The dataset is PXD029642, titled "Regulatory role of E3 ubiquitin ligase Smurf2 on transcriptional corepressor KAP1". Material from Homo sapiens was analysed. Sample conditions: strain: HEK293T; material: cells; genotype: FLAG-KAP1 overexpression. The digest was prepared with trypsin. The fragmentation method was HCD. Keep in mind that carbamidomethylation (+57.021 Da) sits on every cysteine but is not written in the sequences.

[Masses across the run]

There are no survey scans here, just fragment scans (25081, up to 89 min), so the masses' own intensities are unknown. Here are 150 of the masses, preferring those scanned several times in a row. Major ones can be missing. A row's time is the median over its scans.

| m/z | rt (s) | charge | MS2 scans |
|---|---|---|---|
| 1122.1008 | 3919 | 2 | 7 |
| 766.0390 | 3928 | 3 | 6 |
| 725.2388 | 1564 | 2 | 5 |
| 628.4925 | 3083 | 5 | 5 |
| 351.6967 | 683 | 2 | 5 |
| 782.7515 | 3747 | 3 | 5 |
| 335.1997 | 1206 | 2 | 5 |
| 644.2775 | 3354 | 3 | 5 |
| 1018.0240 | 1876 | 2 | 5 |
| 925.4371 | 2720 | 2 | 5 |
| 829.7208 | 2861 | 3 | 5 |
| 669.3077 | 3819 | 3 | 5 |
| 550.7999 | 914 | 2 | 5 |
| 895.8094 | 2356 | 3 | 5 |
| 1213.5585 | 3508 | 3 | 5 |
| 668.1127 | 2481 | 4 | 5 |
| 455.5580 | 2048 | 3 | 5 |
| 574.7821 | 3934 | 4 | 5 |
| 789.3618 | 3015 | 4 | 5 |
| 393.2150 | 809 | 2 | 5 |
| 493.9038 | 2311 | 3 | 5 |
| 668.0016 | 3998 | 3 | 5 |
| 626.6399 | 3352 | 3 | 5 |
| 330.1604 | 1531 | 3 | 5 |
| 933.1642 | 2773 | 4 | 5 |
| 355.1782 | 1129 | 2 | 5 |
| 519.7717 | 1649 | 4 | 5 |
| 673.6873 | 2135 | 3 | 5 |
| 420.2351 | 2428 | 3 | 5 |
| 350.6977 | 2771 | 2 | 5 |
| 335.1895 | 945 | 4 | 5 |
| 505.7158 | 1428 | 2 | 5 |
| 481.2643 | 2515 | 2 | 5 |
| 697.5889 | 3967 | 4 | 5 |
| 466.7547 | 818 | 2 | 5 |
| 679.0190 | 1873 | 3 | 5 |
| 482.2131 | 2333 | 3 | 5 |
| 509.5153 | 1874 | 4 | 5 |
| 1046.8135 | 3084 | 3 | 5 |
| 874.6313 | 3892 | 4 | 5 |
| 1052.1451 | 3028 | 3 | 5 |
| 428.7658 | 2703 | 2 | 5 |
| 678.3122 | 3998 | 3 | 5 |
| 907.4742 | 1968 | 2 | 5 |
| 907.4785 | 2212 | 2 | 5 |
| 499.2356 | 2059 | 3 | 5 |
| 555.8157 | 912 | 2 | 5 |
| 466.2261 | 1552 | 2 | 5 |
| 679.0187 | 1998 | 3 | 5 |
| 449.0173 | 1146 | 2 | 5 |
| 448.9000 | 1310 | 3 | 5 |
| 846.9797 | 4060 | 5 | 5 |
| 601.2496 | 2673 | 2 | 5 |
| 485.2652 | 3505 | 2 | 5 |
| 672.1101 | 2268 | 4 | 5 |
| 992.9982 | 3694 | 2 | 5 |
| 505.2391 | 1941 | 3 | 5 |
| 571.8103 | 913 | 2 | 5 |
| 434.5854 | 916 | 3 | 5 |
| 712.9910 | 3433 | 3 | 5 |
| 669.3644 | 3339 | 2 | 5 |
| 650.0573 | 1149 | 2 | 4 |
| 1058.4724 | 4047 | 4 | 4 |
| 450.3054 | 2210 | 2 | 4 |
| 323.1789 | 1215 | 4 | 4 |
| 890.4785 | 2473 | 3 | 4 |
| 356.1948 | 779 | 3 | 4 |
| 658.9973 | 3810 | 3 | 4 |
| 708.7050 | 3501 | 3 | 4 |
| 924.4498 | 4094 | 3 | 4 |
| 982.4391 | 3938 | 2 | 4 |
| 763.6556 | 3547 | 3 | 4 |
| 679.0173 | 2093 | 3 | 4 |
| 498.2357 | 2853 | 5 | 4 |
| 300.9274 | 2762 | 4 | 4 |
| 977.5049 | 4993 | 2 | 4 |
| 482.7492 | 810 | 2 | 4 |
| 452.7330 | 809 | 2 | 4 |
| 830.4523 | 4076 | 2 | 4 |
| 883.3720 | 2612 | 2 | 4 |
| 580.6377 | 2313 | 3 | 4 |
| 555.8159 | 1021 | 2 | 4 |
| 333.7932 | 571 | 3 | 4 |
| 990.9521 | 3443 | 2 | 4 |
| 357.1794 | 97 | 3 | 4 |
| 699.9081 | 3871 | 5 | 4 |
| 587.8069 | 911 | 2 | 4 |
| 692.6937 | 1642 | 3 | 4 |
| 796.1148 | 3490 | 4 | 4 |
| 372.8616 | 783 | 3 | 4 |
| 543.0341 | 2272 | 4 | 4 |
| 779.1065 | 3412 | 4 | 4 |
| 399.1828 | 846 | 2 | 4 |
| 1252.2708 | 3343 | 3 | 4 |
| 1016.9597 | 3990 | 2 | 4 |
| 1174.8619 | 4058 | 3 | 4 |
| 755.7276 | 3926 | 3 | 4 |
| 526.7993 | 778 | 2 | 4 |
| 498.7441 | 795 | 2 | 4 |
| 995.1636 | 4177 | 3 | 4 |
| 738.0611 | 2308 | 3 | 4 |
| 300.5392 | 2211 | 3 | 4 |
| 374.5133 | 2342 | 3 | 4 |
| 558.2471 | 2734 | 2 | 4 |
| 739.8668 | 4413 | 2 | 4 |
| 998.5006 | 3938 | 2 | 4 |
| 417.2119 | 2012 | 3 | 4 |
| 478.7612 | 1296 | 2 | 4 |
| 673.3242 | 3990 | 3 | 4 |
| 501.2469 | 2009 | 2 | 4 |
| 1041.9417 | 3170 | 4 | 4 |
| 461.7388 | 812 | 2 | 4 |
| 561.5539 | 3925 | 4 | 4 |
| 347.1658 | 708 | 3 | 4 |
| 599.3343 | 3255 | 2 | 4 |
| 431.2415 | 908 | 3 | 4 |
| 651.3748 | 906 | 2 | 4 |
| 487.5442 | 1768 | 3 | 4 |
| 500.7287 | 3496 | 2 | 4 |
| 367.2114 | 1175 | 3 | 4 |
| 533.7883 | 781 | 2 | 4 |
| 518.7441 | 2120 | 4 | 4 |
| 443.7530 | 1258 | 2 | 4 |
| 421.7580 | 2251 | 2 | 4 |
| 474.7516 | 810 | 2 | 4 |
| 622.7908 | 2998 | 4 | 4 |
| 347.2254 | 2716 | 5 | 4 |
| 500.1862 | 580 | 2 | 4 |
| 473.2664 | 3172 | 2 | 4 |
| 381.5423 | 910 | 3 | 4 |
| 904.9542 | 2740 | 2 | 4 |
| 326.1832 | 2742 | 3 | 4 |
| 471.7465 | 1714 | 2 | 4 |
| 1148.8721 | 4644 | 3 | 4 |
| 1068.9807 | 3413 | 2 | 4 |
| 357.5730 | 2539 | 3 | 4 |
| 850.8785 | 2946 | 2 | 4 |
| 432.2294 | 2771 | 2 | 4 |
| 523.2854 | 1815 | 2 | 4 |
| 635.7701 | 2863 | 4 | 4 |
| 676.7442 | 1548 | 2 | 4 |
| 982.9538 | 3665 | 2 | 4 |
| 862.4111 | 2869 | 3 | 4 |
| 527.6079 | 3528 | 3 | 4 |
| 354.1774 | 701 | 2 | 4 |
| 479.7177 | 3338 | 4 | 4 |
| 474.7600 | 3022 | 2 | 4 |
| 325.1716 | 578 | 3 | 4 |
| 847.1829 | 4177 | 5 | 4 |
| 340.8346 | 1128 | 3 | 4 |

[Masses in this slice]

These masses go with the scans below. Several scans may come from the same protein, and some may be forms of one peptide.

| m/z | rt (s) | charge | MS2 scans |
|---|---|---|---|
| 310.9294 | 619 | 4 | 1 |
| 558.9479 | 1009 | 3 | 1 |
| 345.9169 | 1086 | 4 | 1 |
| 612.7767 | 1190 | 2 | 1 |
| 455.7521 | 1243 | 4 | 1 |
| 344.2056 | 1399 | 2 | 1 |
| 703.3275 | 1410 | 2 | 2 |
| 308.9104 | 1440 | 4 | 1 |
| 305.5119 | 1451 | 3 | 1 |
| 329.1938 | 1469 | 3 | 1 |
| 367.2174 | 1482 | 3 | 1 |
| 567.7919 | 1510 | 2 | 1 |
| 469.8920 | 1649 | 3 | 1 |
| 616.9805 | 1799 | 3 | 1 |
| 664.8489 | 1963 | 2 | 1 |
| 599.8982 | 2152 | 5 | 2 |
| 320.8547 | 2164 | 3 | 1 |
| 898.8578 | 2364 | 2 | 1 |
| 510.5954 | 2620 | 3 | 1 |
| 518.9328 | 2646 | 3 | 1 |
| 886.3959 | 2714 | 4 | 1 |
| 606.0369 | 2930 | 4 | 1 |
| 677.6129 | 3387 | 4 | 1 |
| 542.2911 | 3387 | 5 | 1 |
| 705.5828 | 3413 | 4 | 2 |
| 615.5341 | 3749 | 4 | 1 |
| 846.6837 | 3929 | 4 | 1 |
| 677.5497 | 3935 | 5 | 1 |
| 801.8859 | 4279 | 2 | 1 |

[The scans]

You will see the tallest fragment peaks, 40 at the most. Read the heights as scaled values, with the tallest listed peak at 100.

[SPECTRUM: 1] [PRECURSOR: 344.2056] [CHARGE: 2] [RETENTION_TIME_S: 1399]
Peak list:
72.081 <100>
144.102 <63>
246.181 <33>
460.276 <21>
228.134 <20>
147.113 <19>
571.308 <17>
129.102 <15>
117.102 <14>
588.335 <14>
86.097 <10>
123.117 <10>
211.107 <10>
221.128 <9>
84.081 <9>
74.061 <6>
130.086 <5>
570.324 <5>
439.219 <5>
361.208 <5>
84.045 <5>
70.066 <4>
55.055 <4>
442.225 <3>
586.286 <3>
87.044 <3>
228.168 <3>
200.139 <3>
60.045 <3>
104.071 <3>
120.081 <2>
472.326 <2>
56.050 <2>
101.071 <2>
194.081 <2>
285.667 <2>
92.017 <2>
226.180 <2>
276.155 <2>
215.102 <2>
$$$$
Top candidate: SIGSPVK (prob. 0.65) / something unlisted (prob. 0.35)
Protein: Protein disulfide-isomerase TMX3 (TMX3, Q96JJ7), if the peptide is right
Assignments: y1 147.113; y2 246.181; b5 442.225; y1-18 129.102; y1-17 130.086; a1 60.045; Imm-P 70.066; Imm-V 72.081; Imm-K-17 84.081; Imm-L/I 86.097

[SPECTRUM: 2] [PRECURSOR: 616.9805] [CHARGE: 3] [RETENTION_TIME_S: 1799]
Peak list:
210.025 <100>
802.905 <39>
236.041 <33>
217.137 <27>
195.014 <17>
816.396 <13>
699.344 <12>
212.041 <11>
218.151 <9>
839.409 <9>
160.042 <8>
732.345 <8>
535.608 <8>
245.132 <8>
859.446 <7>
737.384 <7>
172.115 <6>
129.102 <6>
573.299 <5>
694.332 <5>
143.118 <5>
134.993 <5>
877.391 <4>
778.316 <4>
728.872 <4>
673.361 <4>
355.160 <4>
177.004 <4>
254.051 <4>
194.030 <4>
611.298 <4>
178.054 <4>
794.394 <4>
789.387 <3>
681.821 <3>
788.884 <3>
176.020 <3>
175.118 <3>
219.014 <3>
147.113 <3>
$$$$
Top candidate: AVTLTNGESSRESGGNLR via the M+1 peak (prob. 0.85) / something unlisted (prob. 0.15)
Protein: Zinc finger protein 34 (ZNF34, Q8IZ26)
Assignments: y1 175.118; y13^2+ 681.821; y14^2+ 732.345; y15^2+ 788.884; y16^2+ 839.409; a2 143.118; y15^2+ isotope 789.387

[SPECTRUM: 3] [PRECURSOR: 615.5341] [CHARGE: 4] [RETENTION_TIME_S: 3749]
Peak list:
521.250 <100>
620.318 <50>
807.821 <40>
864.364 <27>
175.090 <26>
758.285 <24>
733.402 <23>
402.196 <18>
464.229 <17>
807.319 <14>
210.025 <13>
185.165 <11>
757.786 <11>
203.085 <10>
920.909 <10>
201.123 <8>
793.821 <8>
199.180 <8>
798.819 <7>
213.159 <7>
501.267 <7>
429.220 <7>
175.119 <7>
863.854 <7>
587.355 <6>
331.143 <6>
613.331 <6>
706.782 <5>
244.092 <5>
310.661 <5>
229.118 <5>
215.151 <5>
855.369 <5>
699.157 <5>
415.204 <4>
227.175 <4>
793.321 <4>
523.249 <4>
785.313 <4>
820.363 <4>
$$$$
Top candidate: AMQDAEVSKSDIGEVILVGGMTR + an iron(III) ion in place of three protons (+52.911 Da) (site open) (prob. 0.40) / something unlisted (prob. 0.60)
Protein: Stress-70 protein, mitochondrial (HSPA9, P38646), if the peptide is right
Assignments: y1 175.119; y4 464.229; y5 521.250; y6 620.318; y6^2+ 310.661; y7 733.402; b2 203.085; b3 331.143; b14^2+ 757.786; b15^2+ 807.319; b16^2+ 863.854; a2 175.090; VI-28 internal 185.165; IL-28 internal 199.180; EV-28 internal 201.123; VI internal 213.159; IL internal 227.175; EV internal 229.118; QD internal 244.092

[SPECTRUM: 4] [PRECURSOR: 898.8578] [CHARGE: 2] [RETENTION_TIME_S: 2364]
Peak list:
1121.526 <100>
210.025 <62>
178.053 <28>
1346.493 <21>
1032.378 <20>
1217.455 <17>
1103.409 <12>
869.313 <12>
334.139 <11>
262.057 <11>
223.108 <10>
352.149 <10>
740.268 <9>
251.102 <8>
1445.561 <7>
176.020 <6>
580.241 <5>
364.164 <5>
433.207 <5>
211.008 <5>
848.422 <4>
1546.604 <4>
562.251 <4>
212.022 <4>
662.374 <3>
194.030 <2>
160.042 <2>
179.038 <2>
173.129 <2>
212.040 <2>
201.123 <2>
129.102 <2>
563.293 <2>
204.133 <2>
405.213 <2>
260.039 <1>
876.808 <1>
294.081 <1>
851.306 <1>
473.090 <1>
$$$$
Top candidate: SYTVENAYECSECGK (prob. 0.99)
Protein: Zinc finger protein 684 (ZNF684, Q5T5D7)
Assignments: y2 204.133; y3 364.164; y5 580.241; y6 740.268; y7 869.313; y8 1032.378; y9 1103.409; y11 1346.493; y12 1445.561; y13 1546.604; b2 251.102; b3 352.149; y1-18 129.102; y7-18 851.306; b3-18 334.139; b4-18 433.207; b5-18 562.251; a2 223.108; TV-28 internal 173.129; TV internal 201.123

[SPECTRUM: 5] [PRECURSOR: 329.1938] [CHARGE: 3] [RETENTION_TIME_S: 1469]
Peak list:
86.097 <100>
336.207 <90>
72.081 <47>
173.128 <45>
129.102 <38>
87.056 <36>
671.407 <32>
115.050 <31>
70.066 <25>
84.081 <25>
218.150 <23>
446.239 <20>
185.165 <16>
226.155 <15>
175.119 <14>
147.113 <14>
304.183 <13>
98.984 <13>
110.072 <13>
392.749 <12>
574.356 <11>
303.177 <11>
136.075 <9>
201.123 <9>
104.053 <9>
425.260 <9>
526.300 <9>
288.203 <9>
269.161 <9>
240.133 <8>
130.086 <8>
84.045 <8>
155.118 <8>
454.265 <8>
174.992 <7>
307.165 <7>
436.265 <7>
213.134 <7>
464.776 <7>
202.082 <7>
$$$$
Top candidate: GGSLPKVEAK (prob. 0.99)
Protein: Nucleophosmin (NPM1, P06748)
Assignments: y1 147.113; y2 218.150; y5 574.356; y6 671.407; y6^2+ 336.207; y7^2+ 392.749; y8^2+ 436.265; y9^2+ 464.776; b2 115.050; b3 202.082; y1-18 129.102; y1-17 130.086; y2-17 201.123; a2 87.056; PK internal 226.155; PKVE internal 454.265; Imm-P 70.066; Imm-V 72.081; Imm-E-18 84.045; Imm-K-17 84.081; Imm-L/I 86.097

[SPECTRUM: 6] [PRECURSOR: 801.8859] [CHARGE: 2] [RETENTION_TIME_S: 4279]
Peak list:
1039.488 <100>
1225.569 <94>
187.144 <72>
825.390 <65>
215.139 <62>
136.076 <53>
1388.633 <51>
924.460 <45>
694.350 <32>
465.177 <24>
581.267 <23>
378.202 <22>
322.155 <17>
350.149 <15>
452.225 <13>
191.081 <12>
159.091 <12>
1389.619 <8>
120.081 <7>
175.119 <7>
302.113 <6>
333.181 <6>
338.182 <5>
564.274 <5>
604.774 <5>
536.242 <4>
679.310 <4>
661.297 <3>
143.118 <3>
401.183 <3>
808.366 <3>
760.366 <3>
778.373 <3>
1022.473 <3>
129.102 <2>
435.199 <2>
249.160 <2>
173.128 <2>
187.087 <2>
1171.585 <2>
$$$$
Top candidate: TLYWDVMLENYR (prob. 0.99)
Protein: Zinc finger protein 684 (ZNF684, Q5T5D7)
Assignments: y1 175.119; y2 338.182; y3 452.225; y4 581.267; y5 694.350; y6 825.390; y7 924.460; y8 1039.488; y9 1225.569; y10 1388.633; b2 215.139; b3 378.202; b5 679.310; b6 778.373; y3-17 435.199; y6-17 808.366; y9-17^2+ 604.774; b5-18 661.297; b6-18 760.366; a2 187.144; WD internal 302.113; YW-28 internal 322.155; YW internal 350.149; WDV internal 401.183; YWD internal 465.177; Imm-Y 136.076; Imm-W 159.091

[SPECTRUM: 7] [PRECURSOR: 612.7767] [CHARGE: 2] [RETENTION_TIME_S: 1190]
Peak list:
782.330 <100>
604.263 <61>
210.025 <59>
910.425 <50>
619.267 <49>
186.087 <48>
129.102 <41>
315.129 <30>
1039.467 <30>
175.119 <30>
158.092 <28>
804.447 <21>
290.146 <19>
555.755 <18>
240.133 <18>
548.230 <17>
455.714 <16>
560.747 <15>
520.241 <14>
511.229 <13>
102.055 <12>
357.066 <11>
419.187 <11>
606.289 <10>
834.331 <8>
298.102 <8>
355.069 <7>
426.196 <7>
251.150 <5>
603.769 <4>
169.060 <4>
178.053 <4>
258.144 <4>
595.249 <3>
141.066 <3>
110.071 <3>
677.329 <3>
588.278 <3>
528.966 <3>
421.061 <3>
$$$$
Top candidate: NAEKYAEEDR (prob. 0.99)
Protein: Stress-70 protein, mitochondrial (HSPA9, P38646)
Assignments: y1 175.119; y2 290.146; y3 419.187; y4 548.230; y5 619.267; y6 782.330; y7 910.425; y7^2+ 455.714; y8 1039.467; y8^2+ 520.241; y9^2+ 555.755; b2 186.087; b3 315.129; b5 606.289; b6 677.329; y8-18^2+ 511.229; b2-17 169.060; b3-17 298.102; b4-17 426.196; b5-18 588.278; a2 158.092; p-18^2+ 603.769; p-17^2+ 604.263; EK-18 internal 240.133; EK internal 258.144; Imm-E 102.055

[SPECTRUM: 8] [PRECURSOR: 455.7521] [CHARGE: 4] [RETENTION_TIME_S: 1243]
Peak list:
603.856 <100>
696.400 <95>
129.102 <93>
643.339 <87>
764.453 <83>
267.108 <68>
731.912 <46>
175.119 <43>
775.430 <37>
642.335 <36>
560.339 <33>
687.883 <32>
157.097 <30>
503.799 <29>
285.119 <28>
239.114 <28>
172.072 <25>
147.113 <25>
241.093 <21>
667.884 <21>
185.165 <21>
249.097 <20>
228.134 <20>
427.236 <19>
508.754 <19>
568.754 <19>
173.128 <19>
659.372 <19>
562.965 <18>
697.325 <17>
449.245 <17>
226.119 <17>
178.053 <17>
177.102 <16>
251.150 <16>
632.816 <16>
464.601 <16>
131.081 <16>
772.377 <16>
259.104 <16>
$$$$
Top candidate: VGNSAGQSLNKPNIHKR (prob. 0.99)
Protein: Zinc finger protein 251 (ZNF251, Q9BRH9)
Assignments: y1 175.119; y6 764.453; y8^2+ 503.799; y9^2+ 560.339; y10^2+ 603.856; y11^2+ 667.884; y12^2+ 696.400; y12^3+ 464.601; y13^2+ 731.912; y14^2+ 775.430; b2 157.097; y11-17^2+ 659.372; y12-17^2+ 687.883; a2 129.102; GN internal 172.072; LN internal 228.134; GNS-18 internal 241.093; IH internal 251.150; GNS internal 259.104

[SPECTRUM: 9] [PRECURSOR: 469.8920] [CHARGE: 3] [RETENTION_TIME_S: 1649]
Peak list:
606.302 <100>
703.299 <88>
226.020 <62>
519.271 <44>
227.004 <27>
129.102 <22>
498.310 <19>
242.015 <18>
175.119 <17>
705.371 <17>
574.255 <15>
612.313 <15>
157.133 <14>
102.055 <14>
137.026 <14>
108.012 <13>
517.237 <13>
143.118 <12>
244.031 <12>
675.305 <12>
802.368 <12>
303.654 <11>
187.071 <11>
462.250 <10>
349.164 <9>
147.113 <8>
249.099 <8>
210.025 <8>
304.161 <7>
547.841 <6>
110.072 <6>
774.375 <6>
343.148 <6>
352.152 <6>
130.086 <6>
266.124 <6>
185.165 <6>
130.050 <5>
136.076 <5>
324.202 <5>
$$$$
Top candidate: none found

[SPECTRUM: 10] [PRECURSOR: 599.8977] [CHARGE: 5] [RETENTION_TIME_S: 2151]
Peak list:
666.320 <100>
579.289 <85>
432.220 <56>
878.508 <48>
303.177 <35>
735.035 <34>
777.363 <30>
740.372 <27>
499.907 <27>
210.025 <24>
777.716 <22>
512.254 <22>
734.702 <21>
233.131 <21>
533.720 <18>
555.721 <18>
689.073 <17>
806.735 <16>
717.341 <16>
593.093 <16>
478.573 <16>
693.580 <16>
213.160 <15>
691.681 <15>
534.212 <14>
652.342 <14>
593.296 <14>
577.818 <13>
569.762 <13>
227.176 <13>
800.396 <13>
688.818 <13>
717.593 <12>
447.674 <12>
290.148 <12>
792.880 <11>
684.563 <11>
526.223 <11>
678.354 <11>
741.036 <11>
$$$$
Top candidate: LLSRPVPDQRPHKCDICEQSFEQR (prob. 0.90)
Protein: Zinc finger protein 34 (ZNF34, Q8IZ26)
Assignments: y2 303.177; y3 432.220; y4 579.289; y4^2+ 290.148; y5 666.320; b2 227.176; b8 878.508; b17^3+ 691.681; b18^3+ 734.702; y8-17^2+ 533.720; b18^3+ isotope 735.035

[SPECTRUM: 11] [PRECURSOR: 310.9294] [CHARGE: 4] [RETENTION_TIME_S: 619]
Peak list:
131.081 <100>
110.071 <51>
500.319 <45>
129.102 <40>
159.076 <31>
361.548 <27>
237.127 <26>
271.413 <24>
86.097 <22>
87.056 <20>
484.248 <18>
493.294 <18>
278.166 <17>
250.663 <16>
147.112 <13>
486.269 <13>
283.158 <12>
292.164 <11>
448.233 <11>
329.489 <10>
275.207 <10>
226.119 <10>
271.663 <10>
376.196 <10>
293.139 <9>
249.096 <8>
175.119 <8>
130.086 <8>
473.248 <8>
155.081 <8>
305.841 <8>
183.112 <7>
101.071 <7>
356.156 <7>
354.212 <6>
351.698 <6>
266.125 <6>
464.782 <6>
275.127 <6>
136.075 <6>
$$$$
Top candidate: SAPGGGSKVPQKK (prob. 0.99)
Protein: Nucleophosmin (NPM1, P06748)
Assignments: y1 147.112; y2 275.207; y4 500.319; y4^2+ 250.663; y9^2+ 464.782; y10^2+ 493.294; y11^3+ 361.548; y11^4+ 271.413; b2 159.076; y1-18 129.102; y1-17 130.086; a2 131.081; PG internal 155.081; PQ internal 226.119; PQK internal 354.212; PGGGS internal 356.156; PGGGSK internal 484.248; Imm-Q 101.071; y11^4+ isotope 271.663

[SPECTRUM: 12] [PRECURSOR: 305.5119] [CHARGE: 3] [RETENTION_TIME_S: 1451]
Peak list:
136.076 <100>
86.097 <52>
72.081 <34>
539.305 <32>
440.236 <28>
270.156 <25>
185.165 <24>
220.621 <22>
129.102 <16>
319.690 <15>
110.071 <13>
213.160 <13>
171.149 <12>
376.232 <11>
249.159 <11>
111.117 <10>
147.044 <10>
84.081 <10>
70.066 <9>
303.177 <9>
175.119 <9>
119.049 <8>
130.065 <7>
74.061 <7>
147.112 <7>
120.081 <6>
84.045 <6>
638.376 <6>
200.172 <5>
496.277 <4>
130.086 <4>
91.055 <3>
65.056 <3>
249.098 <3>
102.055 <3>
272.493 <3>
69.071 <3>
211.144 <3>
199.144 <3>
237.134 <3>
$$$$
Top candidate: YLVVHQR (prob. 0.99)
Protein: Zinc finger protein 614 (ZNF614, Q8N883) (or a close relative)
Assignments: y1 175.119; y2 303.177; y3 440.236; y3^2+ 220.621; y4 539.305; y4^2+ 270.156; y5 638.376; y5^2+ 319.690; y6^2+ 376.232; a2 249.159; VV-28 internal 171.149; LV-28 internal 185.165; VV internal 199.144; LV internal 213.160; VH internal 237.134; Imm-V 72.081; Imm-Q-17 84.045; Imm-L/I 86.097; Imm-H 110.071; Imm-Y 136.076

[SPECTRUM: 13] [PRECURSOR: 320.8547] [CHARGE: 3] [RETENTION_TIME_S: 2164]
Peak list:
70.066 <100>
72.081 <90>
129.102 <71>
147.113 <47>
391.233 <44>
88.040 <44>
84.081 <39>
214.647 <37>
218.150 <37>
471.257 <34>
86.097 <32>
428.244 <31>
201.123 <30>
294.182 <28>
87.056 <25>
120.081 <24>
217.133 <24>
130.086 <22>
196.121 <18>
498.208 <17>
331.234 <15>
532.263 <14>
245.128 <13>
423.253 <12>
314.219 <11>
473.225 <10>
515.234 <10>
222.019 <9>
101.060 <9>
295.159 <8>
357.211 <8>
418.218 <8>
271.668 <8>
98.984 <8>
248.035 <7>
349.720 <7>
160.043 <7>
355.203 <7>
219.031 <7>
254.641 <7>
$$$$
Top candidate: DIKNVPFK (prob. 0.98)
Protein: Stress-70 protein, mitochondrial (HSPA9, P38646)
Assignments: y1 147.113; y2 294.182; y3 391.233; y3^2+ 196.121; b3 357.211; b4 471.257; y1-18 129.102; y1-17 130.086; a1 88.040; a2 201.123; PF-28 internal 217.133; PF internal 245.128; Imm-P 70.066; Imm-V 72.081; Imm-K-17 84.081; Imm-L/I 86.097; Imm-N 87.056; Imm-F 120.081

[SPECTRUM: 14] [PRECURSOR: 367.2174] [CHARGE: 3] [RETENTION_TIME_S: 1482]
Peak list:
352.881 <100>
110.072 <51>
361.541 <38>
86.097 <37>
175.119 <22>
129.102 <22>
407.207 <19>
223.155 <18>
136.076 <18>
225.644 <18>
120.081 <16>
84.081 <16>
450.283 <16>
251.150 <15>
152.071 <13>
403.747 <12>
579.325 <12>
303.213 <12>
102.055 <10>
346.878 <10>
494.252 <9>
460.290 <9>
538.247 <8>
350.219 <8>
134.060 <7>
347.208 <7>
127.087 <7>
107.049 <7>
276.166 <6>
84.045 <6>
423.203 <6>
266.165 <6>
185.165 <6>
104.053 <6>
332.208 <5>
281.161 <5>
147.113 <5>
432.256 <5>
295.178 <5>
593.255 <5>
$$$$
Top candidate: HIVK(carb)EFKR (prob. 0.85) / something unlisted (prob. 0.15)
Protein: Stress-70 protein, mitochondrial (HSPA9, P38646)
Assignments: y1 175.119; y2 303.213; y3 450.283; y3^2+ 225.644; y4 579.325; b2 251.150; b3 350.219; y4-18^2+ 281.161; b3-18 332.208; a2 223.155; p-17^3+ 361.541; Imm-E-18 84.045; Imm-K-17 84.081; Imm-L/I 86.097; Imm-E 102.055; Imm-H 110.072; Imm-F 120.081

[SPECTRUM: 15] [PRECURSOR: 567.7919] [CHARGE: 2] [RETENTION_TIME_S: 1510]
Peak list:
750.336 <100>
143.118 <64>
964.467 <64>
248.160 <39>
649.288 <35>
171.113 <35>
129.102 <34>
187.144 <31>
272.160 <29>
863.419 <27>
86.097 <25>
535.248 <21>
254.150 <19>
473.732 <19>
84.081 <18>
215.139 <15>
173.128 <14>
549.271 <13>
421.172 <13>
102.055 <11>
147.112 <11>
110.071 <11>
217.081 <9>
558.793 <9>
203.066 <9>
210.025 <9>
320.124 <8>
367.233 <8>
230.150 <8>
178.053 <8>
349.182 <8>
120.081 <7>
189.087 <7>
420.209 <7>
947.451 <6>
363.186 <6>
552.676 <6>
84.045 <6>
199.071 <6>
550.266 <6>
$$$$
Top candidate: AVTLTNGESSR (prob. 0.99)
Protein: Zinc finger protein 34 (ZNF34, Q8IZ26)
Assignments: y3 349.182; y5 535.248; y6 649.288; y7 750.336; y8 863.419; y9 964.467; b2 171.113; b3 272.160; y9-18^2+ 473.732; b3-18 254.150; b4-18 367.233; a2 143.118; TL-28 internal 187.144; ES-28 internal 189.087; ES-18 internal 199.071; TL internal 215.139; ES internal 217.081; Imm-E-18 84.045; Imm-L/I 86.097; Imm-E 102.055

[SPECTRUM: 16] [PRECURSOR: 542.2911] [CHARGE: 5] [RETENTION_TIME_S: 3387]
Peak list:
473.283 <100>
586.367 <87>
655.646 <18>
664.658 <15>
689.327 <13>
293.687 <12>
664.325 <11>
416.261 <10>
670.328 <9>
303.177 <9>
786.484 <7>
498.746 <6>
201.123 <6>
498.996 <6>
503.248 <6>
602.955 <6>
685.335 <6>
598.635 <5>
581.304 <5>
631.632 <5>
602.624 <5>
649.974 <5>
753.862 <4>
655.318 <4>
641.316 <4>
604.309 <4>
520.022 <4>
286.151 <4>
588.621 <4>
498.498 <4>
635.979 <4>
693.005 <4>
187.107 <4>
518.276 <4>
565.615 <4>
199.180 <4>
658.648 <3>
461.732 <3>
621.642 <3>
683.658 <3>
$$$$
Top candidate: HWASSPLHIM(ox)DFQKWKLIGLQR (prob. 0.90)
Protein: Guanine nucleotide exchange protein SMCR8 (SMCR8, Q8TEV9)
Assignments: y2 303.177; y3 416.261; y4 473.283; y5 586.367; y5^2+ 293.687; b16^3+ 670.328; y2-17 286.151

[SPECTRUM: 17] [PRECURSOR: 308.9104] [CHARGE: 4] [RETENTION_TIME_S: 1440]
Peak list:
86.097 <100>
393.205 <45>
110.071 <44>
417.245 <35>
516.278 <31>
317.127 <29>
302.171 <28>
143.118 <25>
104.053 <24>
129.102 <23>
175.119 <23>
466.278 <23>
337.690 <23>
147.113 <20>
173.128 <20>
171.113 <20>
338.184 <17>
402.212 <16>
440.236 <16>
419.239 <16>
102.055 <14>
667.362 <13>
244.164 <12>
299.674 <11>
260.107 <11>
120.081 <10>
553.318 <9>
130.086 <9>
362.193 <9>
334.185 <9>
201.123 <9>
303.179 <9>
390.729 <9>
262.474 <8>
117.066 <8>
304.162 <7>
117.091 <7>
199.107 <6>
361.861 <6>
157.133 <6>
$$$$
Top candidate: MQGLEAHKYR (prob. 0.99)
Protein: Tricarboxylate transport protein, mitochondrial (SLC25A1, P53007)
Assignments: y1 175.119; y2 338.184; y3 466.278; y4^2+ 302.171; y5^2+ 337.690; y6^2+ 402.212; b2 260.107; b3 317.127; y6-18^2+ 393.205; GL-28 internal 143.118; GL internal 171.113; Imm-L/I 86.097; Imm-E 102.055; Imm-M 104.053; Imm-H 110.071

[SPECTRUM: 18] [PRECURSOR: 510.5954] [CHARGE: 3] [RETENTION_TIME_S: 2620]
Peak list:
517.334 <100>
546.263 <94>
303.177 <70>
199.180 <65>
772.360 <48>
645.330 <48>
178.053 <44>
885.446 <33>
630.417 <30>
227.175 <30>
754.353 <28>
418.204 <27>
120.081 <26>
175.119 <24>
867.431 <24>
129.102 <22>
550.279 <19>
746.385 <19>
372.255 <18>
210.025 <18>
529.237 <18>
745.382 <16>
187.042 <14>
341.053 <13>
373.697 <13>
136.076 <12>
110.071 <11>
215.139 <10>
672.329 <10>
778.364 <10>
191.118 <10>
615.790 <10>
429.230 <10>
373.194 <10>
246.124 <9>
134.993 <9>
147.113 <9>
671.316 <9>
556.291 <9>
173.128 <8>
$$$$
Top candidate: AFSHIDTLVQDQR (prob. 0.99)
Protein: Zinc finger protein 211 (ZNF211, Q13398)
Assignments: y1 175.119; y2 303.177; y3 418.204; y4 546.263; y5 645.330; b5 556.291; b6 671.316; b7 772.360; b8 885.446; y4-17 529.237; b7-18 754.353; b8-18 867.431; a2 191.118; TL internal 215.139; Imm-H 110.071; Imm-F 120.081

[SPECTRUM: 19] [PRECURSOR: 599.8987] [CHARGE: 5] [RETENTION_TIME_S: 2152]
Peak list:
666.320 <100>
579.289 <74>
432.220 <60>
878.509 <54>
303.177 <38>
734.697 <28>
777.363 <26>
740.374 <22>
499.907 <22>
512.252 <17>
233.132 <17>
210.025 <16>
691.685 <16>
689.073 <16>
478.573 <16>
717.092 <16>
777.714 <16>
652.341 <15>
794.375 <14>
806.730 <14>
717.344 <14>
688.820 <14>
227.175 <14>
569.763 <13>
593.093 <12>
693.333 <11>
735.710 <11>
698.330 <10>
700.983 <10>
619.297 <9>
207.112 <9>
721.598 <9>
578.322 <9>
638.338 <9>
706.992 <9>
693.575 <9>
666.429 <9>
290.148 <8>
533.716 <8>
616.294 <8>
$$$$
Same precursor as scan 10 and at about the same time. Shared peaks include scan 10's b8, b17^3+, b18^3+, y2, y3, y4, y4^2+ and y5.
Top candidate: LLSRPVPDQRPHKCDICEQSFEQR (prob. 0.90)
Protein: Zinc finger protein 34 (ZNF34, Q8IZ26)
Assignments: y2 303.177; y3 432.220; y4 579.289; y4^2+ 290.148; y5 666.320; y6 794.375; b2 227.175; b6 666.429; b8 878.509; b16^3+ 638.338; b17^3+ 691.685; b18^3+ 734.697; y8-17^2+ 533.716

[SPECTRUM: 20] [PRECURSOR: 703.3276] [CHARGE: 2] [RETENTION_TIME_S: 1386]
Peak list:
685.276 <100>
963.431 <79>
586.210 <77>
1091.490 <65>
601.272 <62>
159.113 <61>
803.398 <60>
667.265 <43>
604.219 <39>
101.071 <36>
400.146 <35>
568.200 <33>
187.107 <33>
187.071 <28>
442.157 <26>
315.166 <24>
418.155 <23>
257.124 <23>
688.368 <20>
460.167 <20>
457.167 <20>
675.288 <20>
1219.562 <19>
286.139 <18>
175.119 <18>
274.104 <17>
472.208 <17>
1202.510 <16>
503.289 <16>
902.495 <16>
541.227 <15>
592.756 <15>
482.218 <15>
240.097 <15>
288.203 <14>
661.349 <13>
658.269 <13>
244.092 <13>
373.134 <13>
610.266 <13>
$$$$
Top candidate: SVQQCN(deam)GQNTLR (prob. 0.98)
Protein: Zinc finger protein 614 (ZNF614, Q8N883)
Assignments: y1 175.119; y2 288.203; y4 503.289; y6 688.368; y7 803.398; y8 963.431; y8^2+ 482.218; y9 1091.490; b2 187.107; b3 315.166; y10-17 1202.510; y10-18^2+ 601.272; a2 159.113; QQ internal 257.124; Imm-Q 101.071

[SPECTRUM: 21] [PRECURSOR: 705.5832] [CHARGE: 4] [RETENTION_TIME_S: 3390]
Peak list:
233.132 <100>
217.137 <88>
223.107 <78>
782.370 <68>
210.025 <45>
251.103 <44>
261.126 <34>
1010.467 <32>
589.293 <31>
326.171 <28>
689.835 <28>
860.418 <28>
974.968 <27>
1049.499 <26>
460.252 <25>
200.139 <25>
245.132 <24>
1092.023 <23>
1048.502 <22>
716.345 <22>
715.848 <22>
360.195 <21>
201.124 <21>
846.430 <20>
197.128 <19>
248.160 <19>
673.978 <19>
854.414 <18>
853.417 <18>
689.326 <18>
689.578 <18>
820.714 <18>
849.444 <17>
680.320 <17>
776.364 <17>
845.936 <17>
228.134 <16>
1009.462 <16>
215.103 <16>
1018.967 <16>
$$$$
Top candidate: SYVDTASFTQSCIVHVSEKPFTCR (prob. 0.90)
Protein: Zinc finger protein 211 (ZNF211, Q13398)
Assignments: y5 680.320; y14^2+ 860.418; y16^2+ 974.968; y17^2+ 1048.502; y18^2+ 1092.023; b2 251.103; a2 223.107

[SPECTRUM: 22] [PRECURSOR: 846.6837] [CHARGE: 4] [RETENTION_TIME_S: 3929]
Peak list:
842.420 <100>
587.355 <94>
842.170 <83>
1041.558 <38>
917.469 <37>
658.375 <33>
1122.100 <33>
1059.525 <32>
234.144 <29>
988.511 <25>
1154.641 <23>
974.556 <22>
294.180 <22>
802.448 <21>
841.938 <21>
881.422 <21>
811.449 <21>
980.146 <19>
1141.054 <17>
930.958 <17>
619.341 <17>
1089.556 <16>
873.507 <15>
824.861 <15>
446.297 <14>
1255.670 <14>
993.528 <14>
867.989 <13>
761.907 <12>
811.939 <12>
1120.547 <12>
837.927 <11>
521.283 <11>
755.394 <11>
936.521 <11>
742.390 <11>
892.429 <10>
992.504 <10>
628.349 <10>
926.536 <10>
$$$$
Top candidate: NLYRDVMVENYNHLVSLGYQTSKPDVLSK via the M+1 peak (prob. 0.99)
Protein: Zinc finger protein 614 (ZNF614, Q8N883)
Assignments: y2 234.144; y4 446.297; y6 658.375; y8 873.507; y9 974.556; y14^2+ 761.907; y15^2+ 811.449; y16^2+ 867.989; y17^2+ 936.521; y18^2+ 993.528; b7 892.429; b9 1120.547; b14^2+ 881.422; b15^2+ 930.958; b18^2+ 1059.525; b19^2+ 1141.054; y15-18^2+ 802.448; p-18^4+ 841.938; p-17^4+ 842.170; p-17^4+ isotope 842.420

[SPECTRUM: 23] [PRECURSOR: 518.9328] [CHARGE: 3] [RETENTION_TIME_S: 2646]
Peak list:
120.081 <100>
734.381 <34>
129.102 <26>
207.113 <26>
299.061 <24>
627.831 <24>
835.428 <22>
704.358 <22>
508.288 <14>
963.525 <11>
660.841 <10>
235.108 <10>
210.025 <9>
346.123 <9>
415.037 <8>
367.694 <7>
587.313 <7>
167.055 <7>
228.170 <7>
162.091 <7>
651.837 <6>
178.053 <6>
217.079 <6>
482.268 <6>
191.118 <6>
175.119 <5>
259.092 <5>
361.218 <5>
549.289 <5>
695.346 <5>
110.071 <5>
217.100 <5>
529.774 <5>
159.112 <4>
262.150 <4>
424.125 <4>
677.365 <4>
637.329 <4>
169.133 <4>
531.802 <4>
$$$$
Top candidate: FSEEVKTPEFVSR (prob. 0.99)
Protein: Zinc finger protein 251 (ZNF251, Q9BRH9)
Assignments: y1 175.119; y2 262.150; y3 361.218; y4 508.288; y5 637.329; y6 734.381; y6^2+ 367.694; y7 835.428; y8 963.525; y8^2+ 482.268; y9^2+ 531.802; y11^2+ 660.841; y12^2+ 704.358; b2 235.108; y10-18^2+ 587.313; y11-18^2+ 651.837; y12-18^2+ 695.346; a2 207.113; VK internal 228.170; EE internal 259.092; SEE internal 346.123; Imm-F 120.081

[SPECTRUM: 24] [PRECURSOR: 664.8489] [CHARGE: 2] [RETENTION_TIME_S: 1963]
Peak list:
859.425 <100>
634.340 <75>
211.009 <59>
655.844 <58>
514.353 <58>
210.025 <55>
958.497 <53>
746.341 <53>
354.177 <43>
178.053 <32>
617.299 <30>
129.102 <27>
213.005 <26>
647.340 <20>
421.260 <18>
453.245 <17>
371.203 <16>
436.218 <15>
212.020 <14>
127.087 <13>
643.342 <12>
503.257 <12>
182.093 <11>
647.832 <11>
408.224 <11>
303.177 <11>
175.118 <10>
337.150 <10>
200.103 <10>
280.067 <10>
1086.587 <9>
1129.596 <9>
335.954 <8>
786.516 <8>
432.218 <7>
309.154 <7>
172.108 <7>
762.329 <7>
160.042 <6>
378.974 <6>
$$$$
Top candidate: QAK(carb)VLENAEGAR (prob. 0.90)
Protein: Stress-70 protein, mitochondrial (HSPA9, P38646)
Assignments: y1 175.118; y3 303.177; y4 432.218; y5 503.257; y6 617.299; y6^2+ 309.154; y7 746.341; y8 859.425; y9 958.497; y10 1129.596; b2 200.103; b3 371.203; b2-18 182.093; b3-17 354.177; b4-17 453.245; a2 172.108; p-18^2+ 655.844

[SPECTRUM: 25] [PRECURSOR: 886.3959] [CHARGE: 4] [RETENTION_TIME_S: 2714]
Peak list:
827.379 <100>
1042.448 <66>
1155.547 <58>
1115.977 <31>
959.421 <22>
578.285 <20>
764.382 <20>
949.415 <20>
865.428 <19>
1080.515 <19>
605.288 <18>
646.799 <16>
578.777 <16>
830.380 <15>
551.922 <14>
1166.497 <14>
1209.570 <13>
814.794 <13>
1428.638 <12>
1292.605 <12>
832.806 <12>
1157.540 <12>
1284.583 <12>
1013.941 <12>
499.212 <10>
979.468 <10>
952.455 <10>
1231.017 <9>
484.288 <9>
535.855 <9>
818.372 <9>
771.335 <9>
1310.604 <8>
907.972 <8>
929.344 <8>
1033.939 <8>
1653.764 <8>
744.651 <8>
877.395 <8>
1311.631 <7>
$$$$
Top candidate: TEYKELTSQETFGEEDPQGSEPVEACDHISK via the M+2 peak (prob. 0.99)
Protein: Zinc finger protein 34 (ZNF34, Q8IZ26)
Assignments: y4 484.288; y7 830.380; y8 959.421; y10 1155.547; y10^2+ 578.285; y11 1284.583; y13 1428.638; y15 1653.764; y15^2+ 827.379; y15^3+ 551.922; y17^2+ 949.415; y18^2+ 1013.941; y19^2+ 1042.448; y20^2+ 1115.977; y21^2+ 1166.497; y22^2+ 1231.017; b6 764.382; b7 865.428; b8 952.455; b9 1080.515; b10 1209.570; b10^2+ 605.288; b11 1310.604; y15-18^2+ 818.372; y19-17^2+ 1033.939; b11-18 1292.605; b11-18^2+ 646.799; PQGSE internal 499.212

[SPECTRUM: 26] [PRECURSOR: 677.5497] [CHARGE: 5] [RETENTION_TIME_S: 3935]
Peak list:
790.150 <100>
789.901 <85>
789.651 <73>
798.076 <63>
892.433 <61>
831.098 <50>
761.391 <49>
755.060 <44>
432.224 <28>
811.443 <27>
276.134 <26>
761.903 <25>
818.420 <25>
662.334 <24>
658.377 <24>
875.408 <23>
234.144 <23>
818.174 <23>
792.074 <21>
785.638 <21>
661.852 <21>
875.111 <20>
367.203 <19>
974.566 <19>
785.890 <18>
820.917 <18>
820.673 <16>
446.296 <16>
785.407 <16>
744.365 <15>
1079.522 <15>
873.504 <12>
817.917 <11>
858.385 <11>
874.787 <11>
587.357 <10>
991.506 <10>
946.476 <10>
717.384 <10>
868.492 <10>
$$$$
Top candidate: NLYRDVMVENYNHLVSLGYQTSKPDVLSK via the M+1 peak (prob. 0.90)
Protein: Zinc finger protein 614 (ZNF614, Q8N883)
Assignments: y2 234.144; y4 446.296; y6 658.377; y8 873.504; y12^2+ 661.852; y14^2+ 761.903; y15^2+ 811.443; y20^3+ 755.060; y21^3+ 798.076; y22^3+ 831.098; y23^3+ 874.787; b6 761.391; b7 892.433; b8 991.506; b6-17 744.365; b7-17 875.408

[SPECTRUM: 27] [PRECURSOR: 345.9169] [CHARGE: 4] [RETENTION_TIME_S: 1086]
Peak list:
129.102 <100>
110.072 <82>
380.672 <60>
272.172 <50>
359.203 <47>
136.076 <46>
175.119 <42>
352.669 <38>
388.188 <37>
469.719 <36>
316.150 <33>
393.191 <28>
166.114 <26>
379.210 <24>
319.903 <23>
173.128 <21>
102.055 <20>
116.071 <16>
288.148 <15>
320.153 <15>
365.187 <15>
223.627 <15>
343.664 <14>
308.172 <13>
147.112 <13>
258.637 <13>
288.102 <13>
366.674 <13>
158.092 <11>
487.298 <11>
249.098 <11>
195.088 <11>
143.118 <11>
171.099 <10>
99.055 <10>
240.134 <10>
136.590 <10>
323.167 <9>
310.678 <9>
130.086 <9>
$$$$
Top candidate: NAEKYAEEDRR (prob. 0.99)
Protein: Stress-70 protein, mitochondrial (HSPA9, P38646)
Assignments: y1 175.119; y2^2+ 166.114; y3^2+ 223.627; y4^2+ 288.148; y5^2+ 352.669; y6^2+ 388.188; y7^2+ 469.719; y5-18^2+ 343.664; a2 158.092; Imm-E 102.055; Imm-Y 136.076
Further peaks fit a co-eluting peptide: HGLAHDEMKSPR (4+, m/z 345.17): b2 195.088; y2 272.172; b3 308.172; y3 359.203; b4 379.210; y4 487.298

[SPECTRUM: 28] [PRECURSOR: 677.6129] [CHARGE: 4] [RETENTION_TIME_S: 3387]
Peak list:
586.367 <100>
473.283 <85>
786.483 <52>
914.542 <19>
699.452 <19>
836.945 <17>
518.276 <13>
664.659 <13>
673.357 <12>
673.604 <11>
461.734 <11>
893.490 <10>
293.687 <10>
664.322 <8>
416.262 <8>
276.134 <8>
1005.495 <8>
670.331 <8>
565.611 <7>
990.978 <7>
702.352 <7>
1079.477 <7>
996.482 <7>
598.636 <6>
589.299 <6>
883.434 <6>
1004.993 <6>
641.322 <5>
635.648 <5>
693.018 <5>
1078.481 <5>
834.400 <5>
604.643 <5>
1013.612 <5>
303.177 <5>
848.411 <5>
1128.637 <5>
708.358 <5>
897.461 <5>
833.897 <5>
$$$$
Same neutral mass as scan 16, at another charge and at about the same time. The peaks in common include that scan's b16^3+, y2, y3, y4, y5 and y5^2+.
Top candidate: HWASSPLHIM(ox)DFQKWKLIGLQR (prob. 0.90)
Protein: Guanine nucleotide exchange protein SMCR8 (SMCR8, Q8TEV9)
Assignments: y2 303.177; y3 416.262; y4 473.283; y5 586.367; y5^2+ 293.687; y6 699.452; b14^3+ 565.611; b16^2+ 1004.993; b16^3+ 670.331; b16-17^2+ 996.482; p-17^4+ 673.357; FQ internal 276.134; p-17^4+ isotope 673.604; b16^2+ isotope 1005.495

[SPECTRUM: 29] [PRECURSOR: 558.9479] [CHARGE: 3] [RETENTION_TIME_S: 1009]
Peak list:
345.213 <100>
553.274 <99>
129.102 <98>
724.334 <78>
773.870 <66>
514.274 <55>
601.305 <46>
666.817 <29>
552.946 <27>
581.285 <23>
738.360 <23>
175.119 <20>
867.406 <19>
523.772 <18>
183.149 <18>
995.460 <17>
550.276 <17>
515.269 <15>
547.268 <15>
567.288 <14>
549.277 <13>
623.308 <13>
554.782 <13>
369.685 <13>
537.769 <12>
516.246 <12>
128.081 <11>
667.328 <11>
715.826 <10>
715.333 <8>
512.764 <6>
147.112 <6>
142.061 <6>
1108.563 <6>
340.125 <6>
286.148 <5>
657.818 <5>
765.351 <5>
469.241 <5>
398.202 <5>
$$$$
Top candidate: KVDSHLQEHSPNQR (prob. 0.99)
Protein: Zinc finger protein 614 (ZNF614, Q8N883)
Assignments: y1 175.119; y4 514.274; y5 601.305; y6 738.360; y6^2+ 369.685; y7 867.406; y8 995.460; y9 1108.563; y9^2+ 554.782; y10^2+ 623.308; y11^2+ 666.817; y12^2+ 724.334; y13^2+ 773.870; y13^3+ 516.246; b5 567.288; b8^2+ 469.241; b9^2+ 537.769; b10^2+ 581.285; y2-17 286.148; y11-18^2+ 657.818; y12-18^2+ 715.333; y12-17^2+ 715.826; y13-17^2+ 765.351; b5-18 549.277; p-18^3+ 552.946; p-17^3+ 553.274; DSH internal 340.125

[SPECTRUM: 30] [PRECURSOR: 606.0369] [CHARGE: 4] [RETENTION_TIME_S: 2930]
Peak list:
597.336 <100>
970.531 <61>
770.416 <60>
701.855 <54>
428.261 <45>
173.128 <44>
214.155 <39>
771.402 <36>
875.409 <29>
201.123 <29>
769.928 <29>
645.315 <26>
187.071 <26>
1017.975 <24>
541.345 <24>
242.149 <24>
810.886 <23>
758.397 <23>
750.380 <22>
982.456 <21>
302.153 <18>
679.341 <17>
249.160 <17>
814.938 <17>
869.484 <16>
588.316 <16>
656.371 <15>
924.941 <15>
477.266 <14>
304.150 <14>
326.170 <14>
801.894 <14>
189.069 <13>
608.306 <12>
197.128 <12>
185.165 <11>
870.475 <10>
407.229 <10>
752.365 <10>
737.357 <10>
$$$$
Top candidate: unknown

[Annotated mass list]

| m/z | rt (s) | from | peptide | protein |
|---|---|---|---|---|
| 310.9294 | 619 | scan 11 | SAPGGGSKVPQKK | NPM1 |
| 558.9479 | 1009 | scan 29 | KVDSHLQEHSPNQR | ZNF614 |
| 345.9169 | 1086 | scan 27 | NAEKYAEEDRR | HSPA9 |
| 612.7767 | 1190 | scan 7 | NAEKYAEEDR | HSPA9 |
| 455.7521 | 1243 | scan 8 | VGNSAGQSLNKPNIHKR | ZNF251 |
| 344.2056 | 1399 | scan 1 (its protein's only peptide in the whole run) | SIGSPVK (uncertain) | TMX3, if the peptide is right (rests on one peptide) |
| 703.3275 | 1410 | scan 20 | SVQQCN(deam)GQNTLR | ZNF614 |
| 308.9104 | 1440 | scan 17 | MQGLEAHKYR | SLC25A1 |
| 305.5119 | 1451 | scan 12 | YLVVHQR | ZNF614 (or a close relative) |
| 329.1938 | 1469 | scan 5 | GGSLPKVEAK | NPM1 |
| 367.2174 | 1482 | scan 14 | HIVK(carb)EFKR | HSPA9 |
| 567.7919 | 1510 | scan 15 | AVTLTNGESSR | ZNF34 |
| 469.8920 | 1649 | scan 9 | no label | - |
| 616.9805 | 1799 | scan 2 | AVTLTNGESSRESGGNLR via the M+1 peak | ZNF34 |
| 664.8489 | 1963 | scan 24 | QAK(carb)VLENAEGAR | HSPA9 |
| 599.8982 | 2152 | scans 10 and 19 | LLSRPVPDQRPHKCDICEQSFEQR | ZNF34 |
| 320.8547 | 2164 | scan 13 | DIKNVPFK | HSPA9 |
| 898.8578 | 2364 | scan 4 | SYTVENAYECSECGK | ZNF684 |
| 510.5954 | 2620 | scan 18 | AFSHIDTLVQDQR | ZNF211 |
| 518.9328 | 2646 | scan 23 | FSEEVKTPEFVSR | ZNF251 |
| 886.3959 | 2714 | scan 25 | TEYKELTSQETFGEEDPQGSEPVEACDHISK via the M+2 peak | ZNF34 |
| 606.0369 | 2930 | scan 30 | no label | - |
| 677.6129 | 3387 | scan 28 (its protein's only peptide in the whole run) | HWASSPLHIM(ox)DFQKWKLIGLQR | SMCR8 (rests on one peptide) |
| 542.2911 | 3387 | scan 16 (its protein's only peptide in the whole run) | HWASSPLHIM(ox)DFQKWKLIGLQR | SMCR8 (rests on one peptide) |
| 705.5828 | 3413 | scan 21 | SYVDTASFTQSCIVHVSEKPFTCR | ZNF211 |
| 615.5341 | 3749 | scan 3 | AMQDAEVSKSDIGEVILVGGMTR, carrying an iron(III) ion in place of three protons (+52.911 Da) at an undetermined site (only a guess) | HSPA9, if the peptide is right |
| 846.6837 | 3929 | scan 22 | NLYRDVMVENYNHLVSLGYQTSKPDVLSK via the M+1 peak | ZNF614 |
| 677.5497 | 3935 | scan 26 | NLYRDVMVENYNHLVSLGYQTSKPDVLSK via the M+1 peak | ZNF614 |
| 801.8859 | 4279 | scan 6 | TLYWDVMLENYR | ZNF684 |

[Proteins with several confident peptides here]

- Scans 2, 10, 15, 19 and 25: 4 peptides of Zinc finger protein 34 (ZNF34, Q8IZ26). These scans cover residues 120-150 and 166-207 of its 560 residues.
- Scans 4 and 6: 2 peptides of Zinc finger protein 684 (ZNF684, Q5T5D7). These scans cover residues 31-42 and 152-166 of its 378 residues.
- Scans 5 and 11: 2 peptides of Nucleophosmin (NPM1, P06748). These scans cover residues 143-155 and 258-267 of its 294 residues.
- Scans 7, 13, 14, 24 and 27: 5 peptides of Stress-70 protein, mitochondrial (HSPA9, P38646). These scans cover residues 74-85, 136-143, 285-292 and 564-574 of its 679 residues. Scan 3 may belong here too.
- Scans 8 and 23: 2 peptides of Zinc finger protein 251 (ZNF251, Q9BRH9). These scans cover residues 109-121 and 147-163 of its 671 residues.
- Scans 12, 20, 22, 26 and 29: 4 peptides of Zinc finger protein 614 (ZNF614, Q8N883). These scans cover residues 31-59, 83-96, 100-111 and 357-363 of its 585 residues. 1 of the peptides could also come from a close relative.
- Scans 18 and 21: 2 peptides of Zinc finger protein 211 (ZNF211, Q13398). These scans cover residues 165-188 and 237-249 of its 564 residues.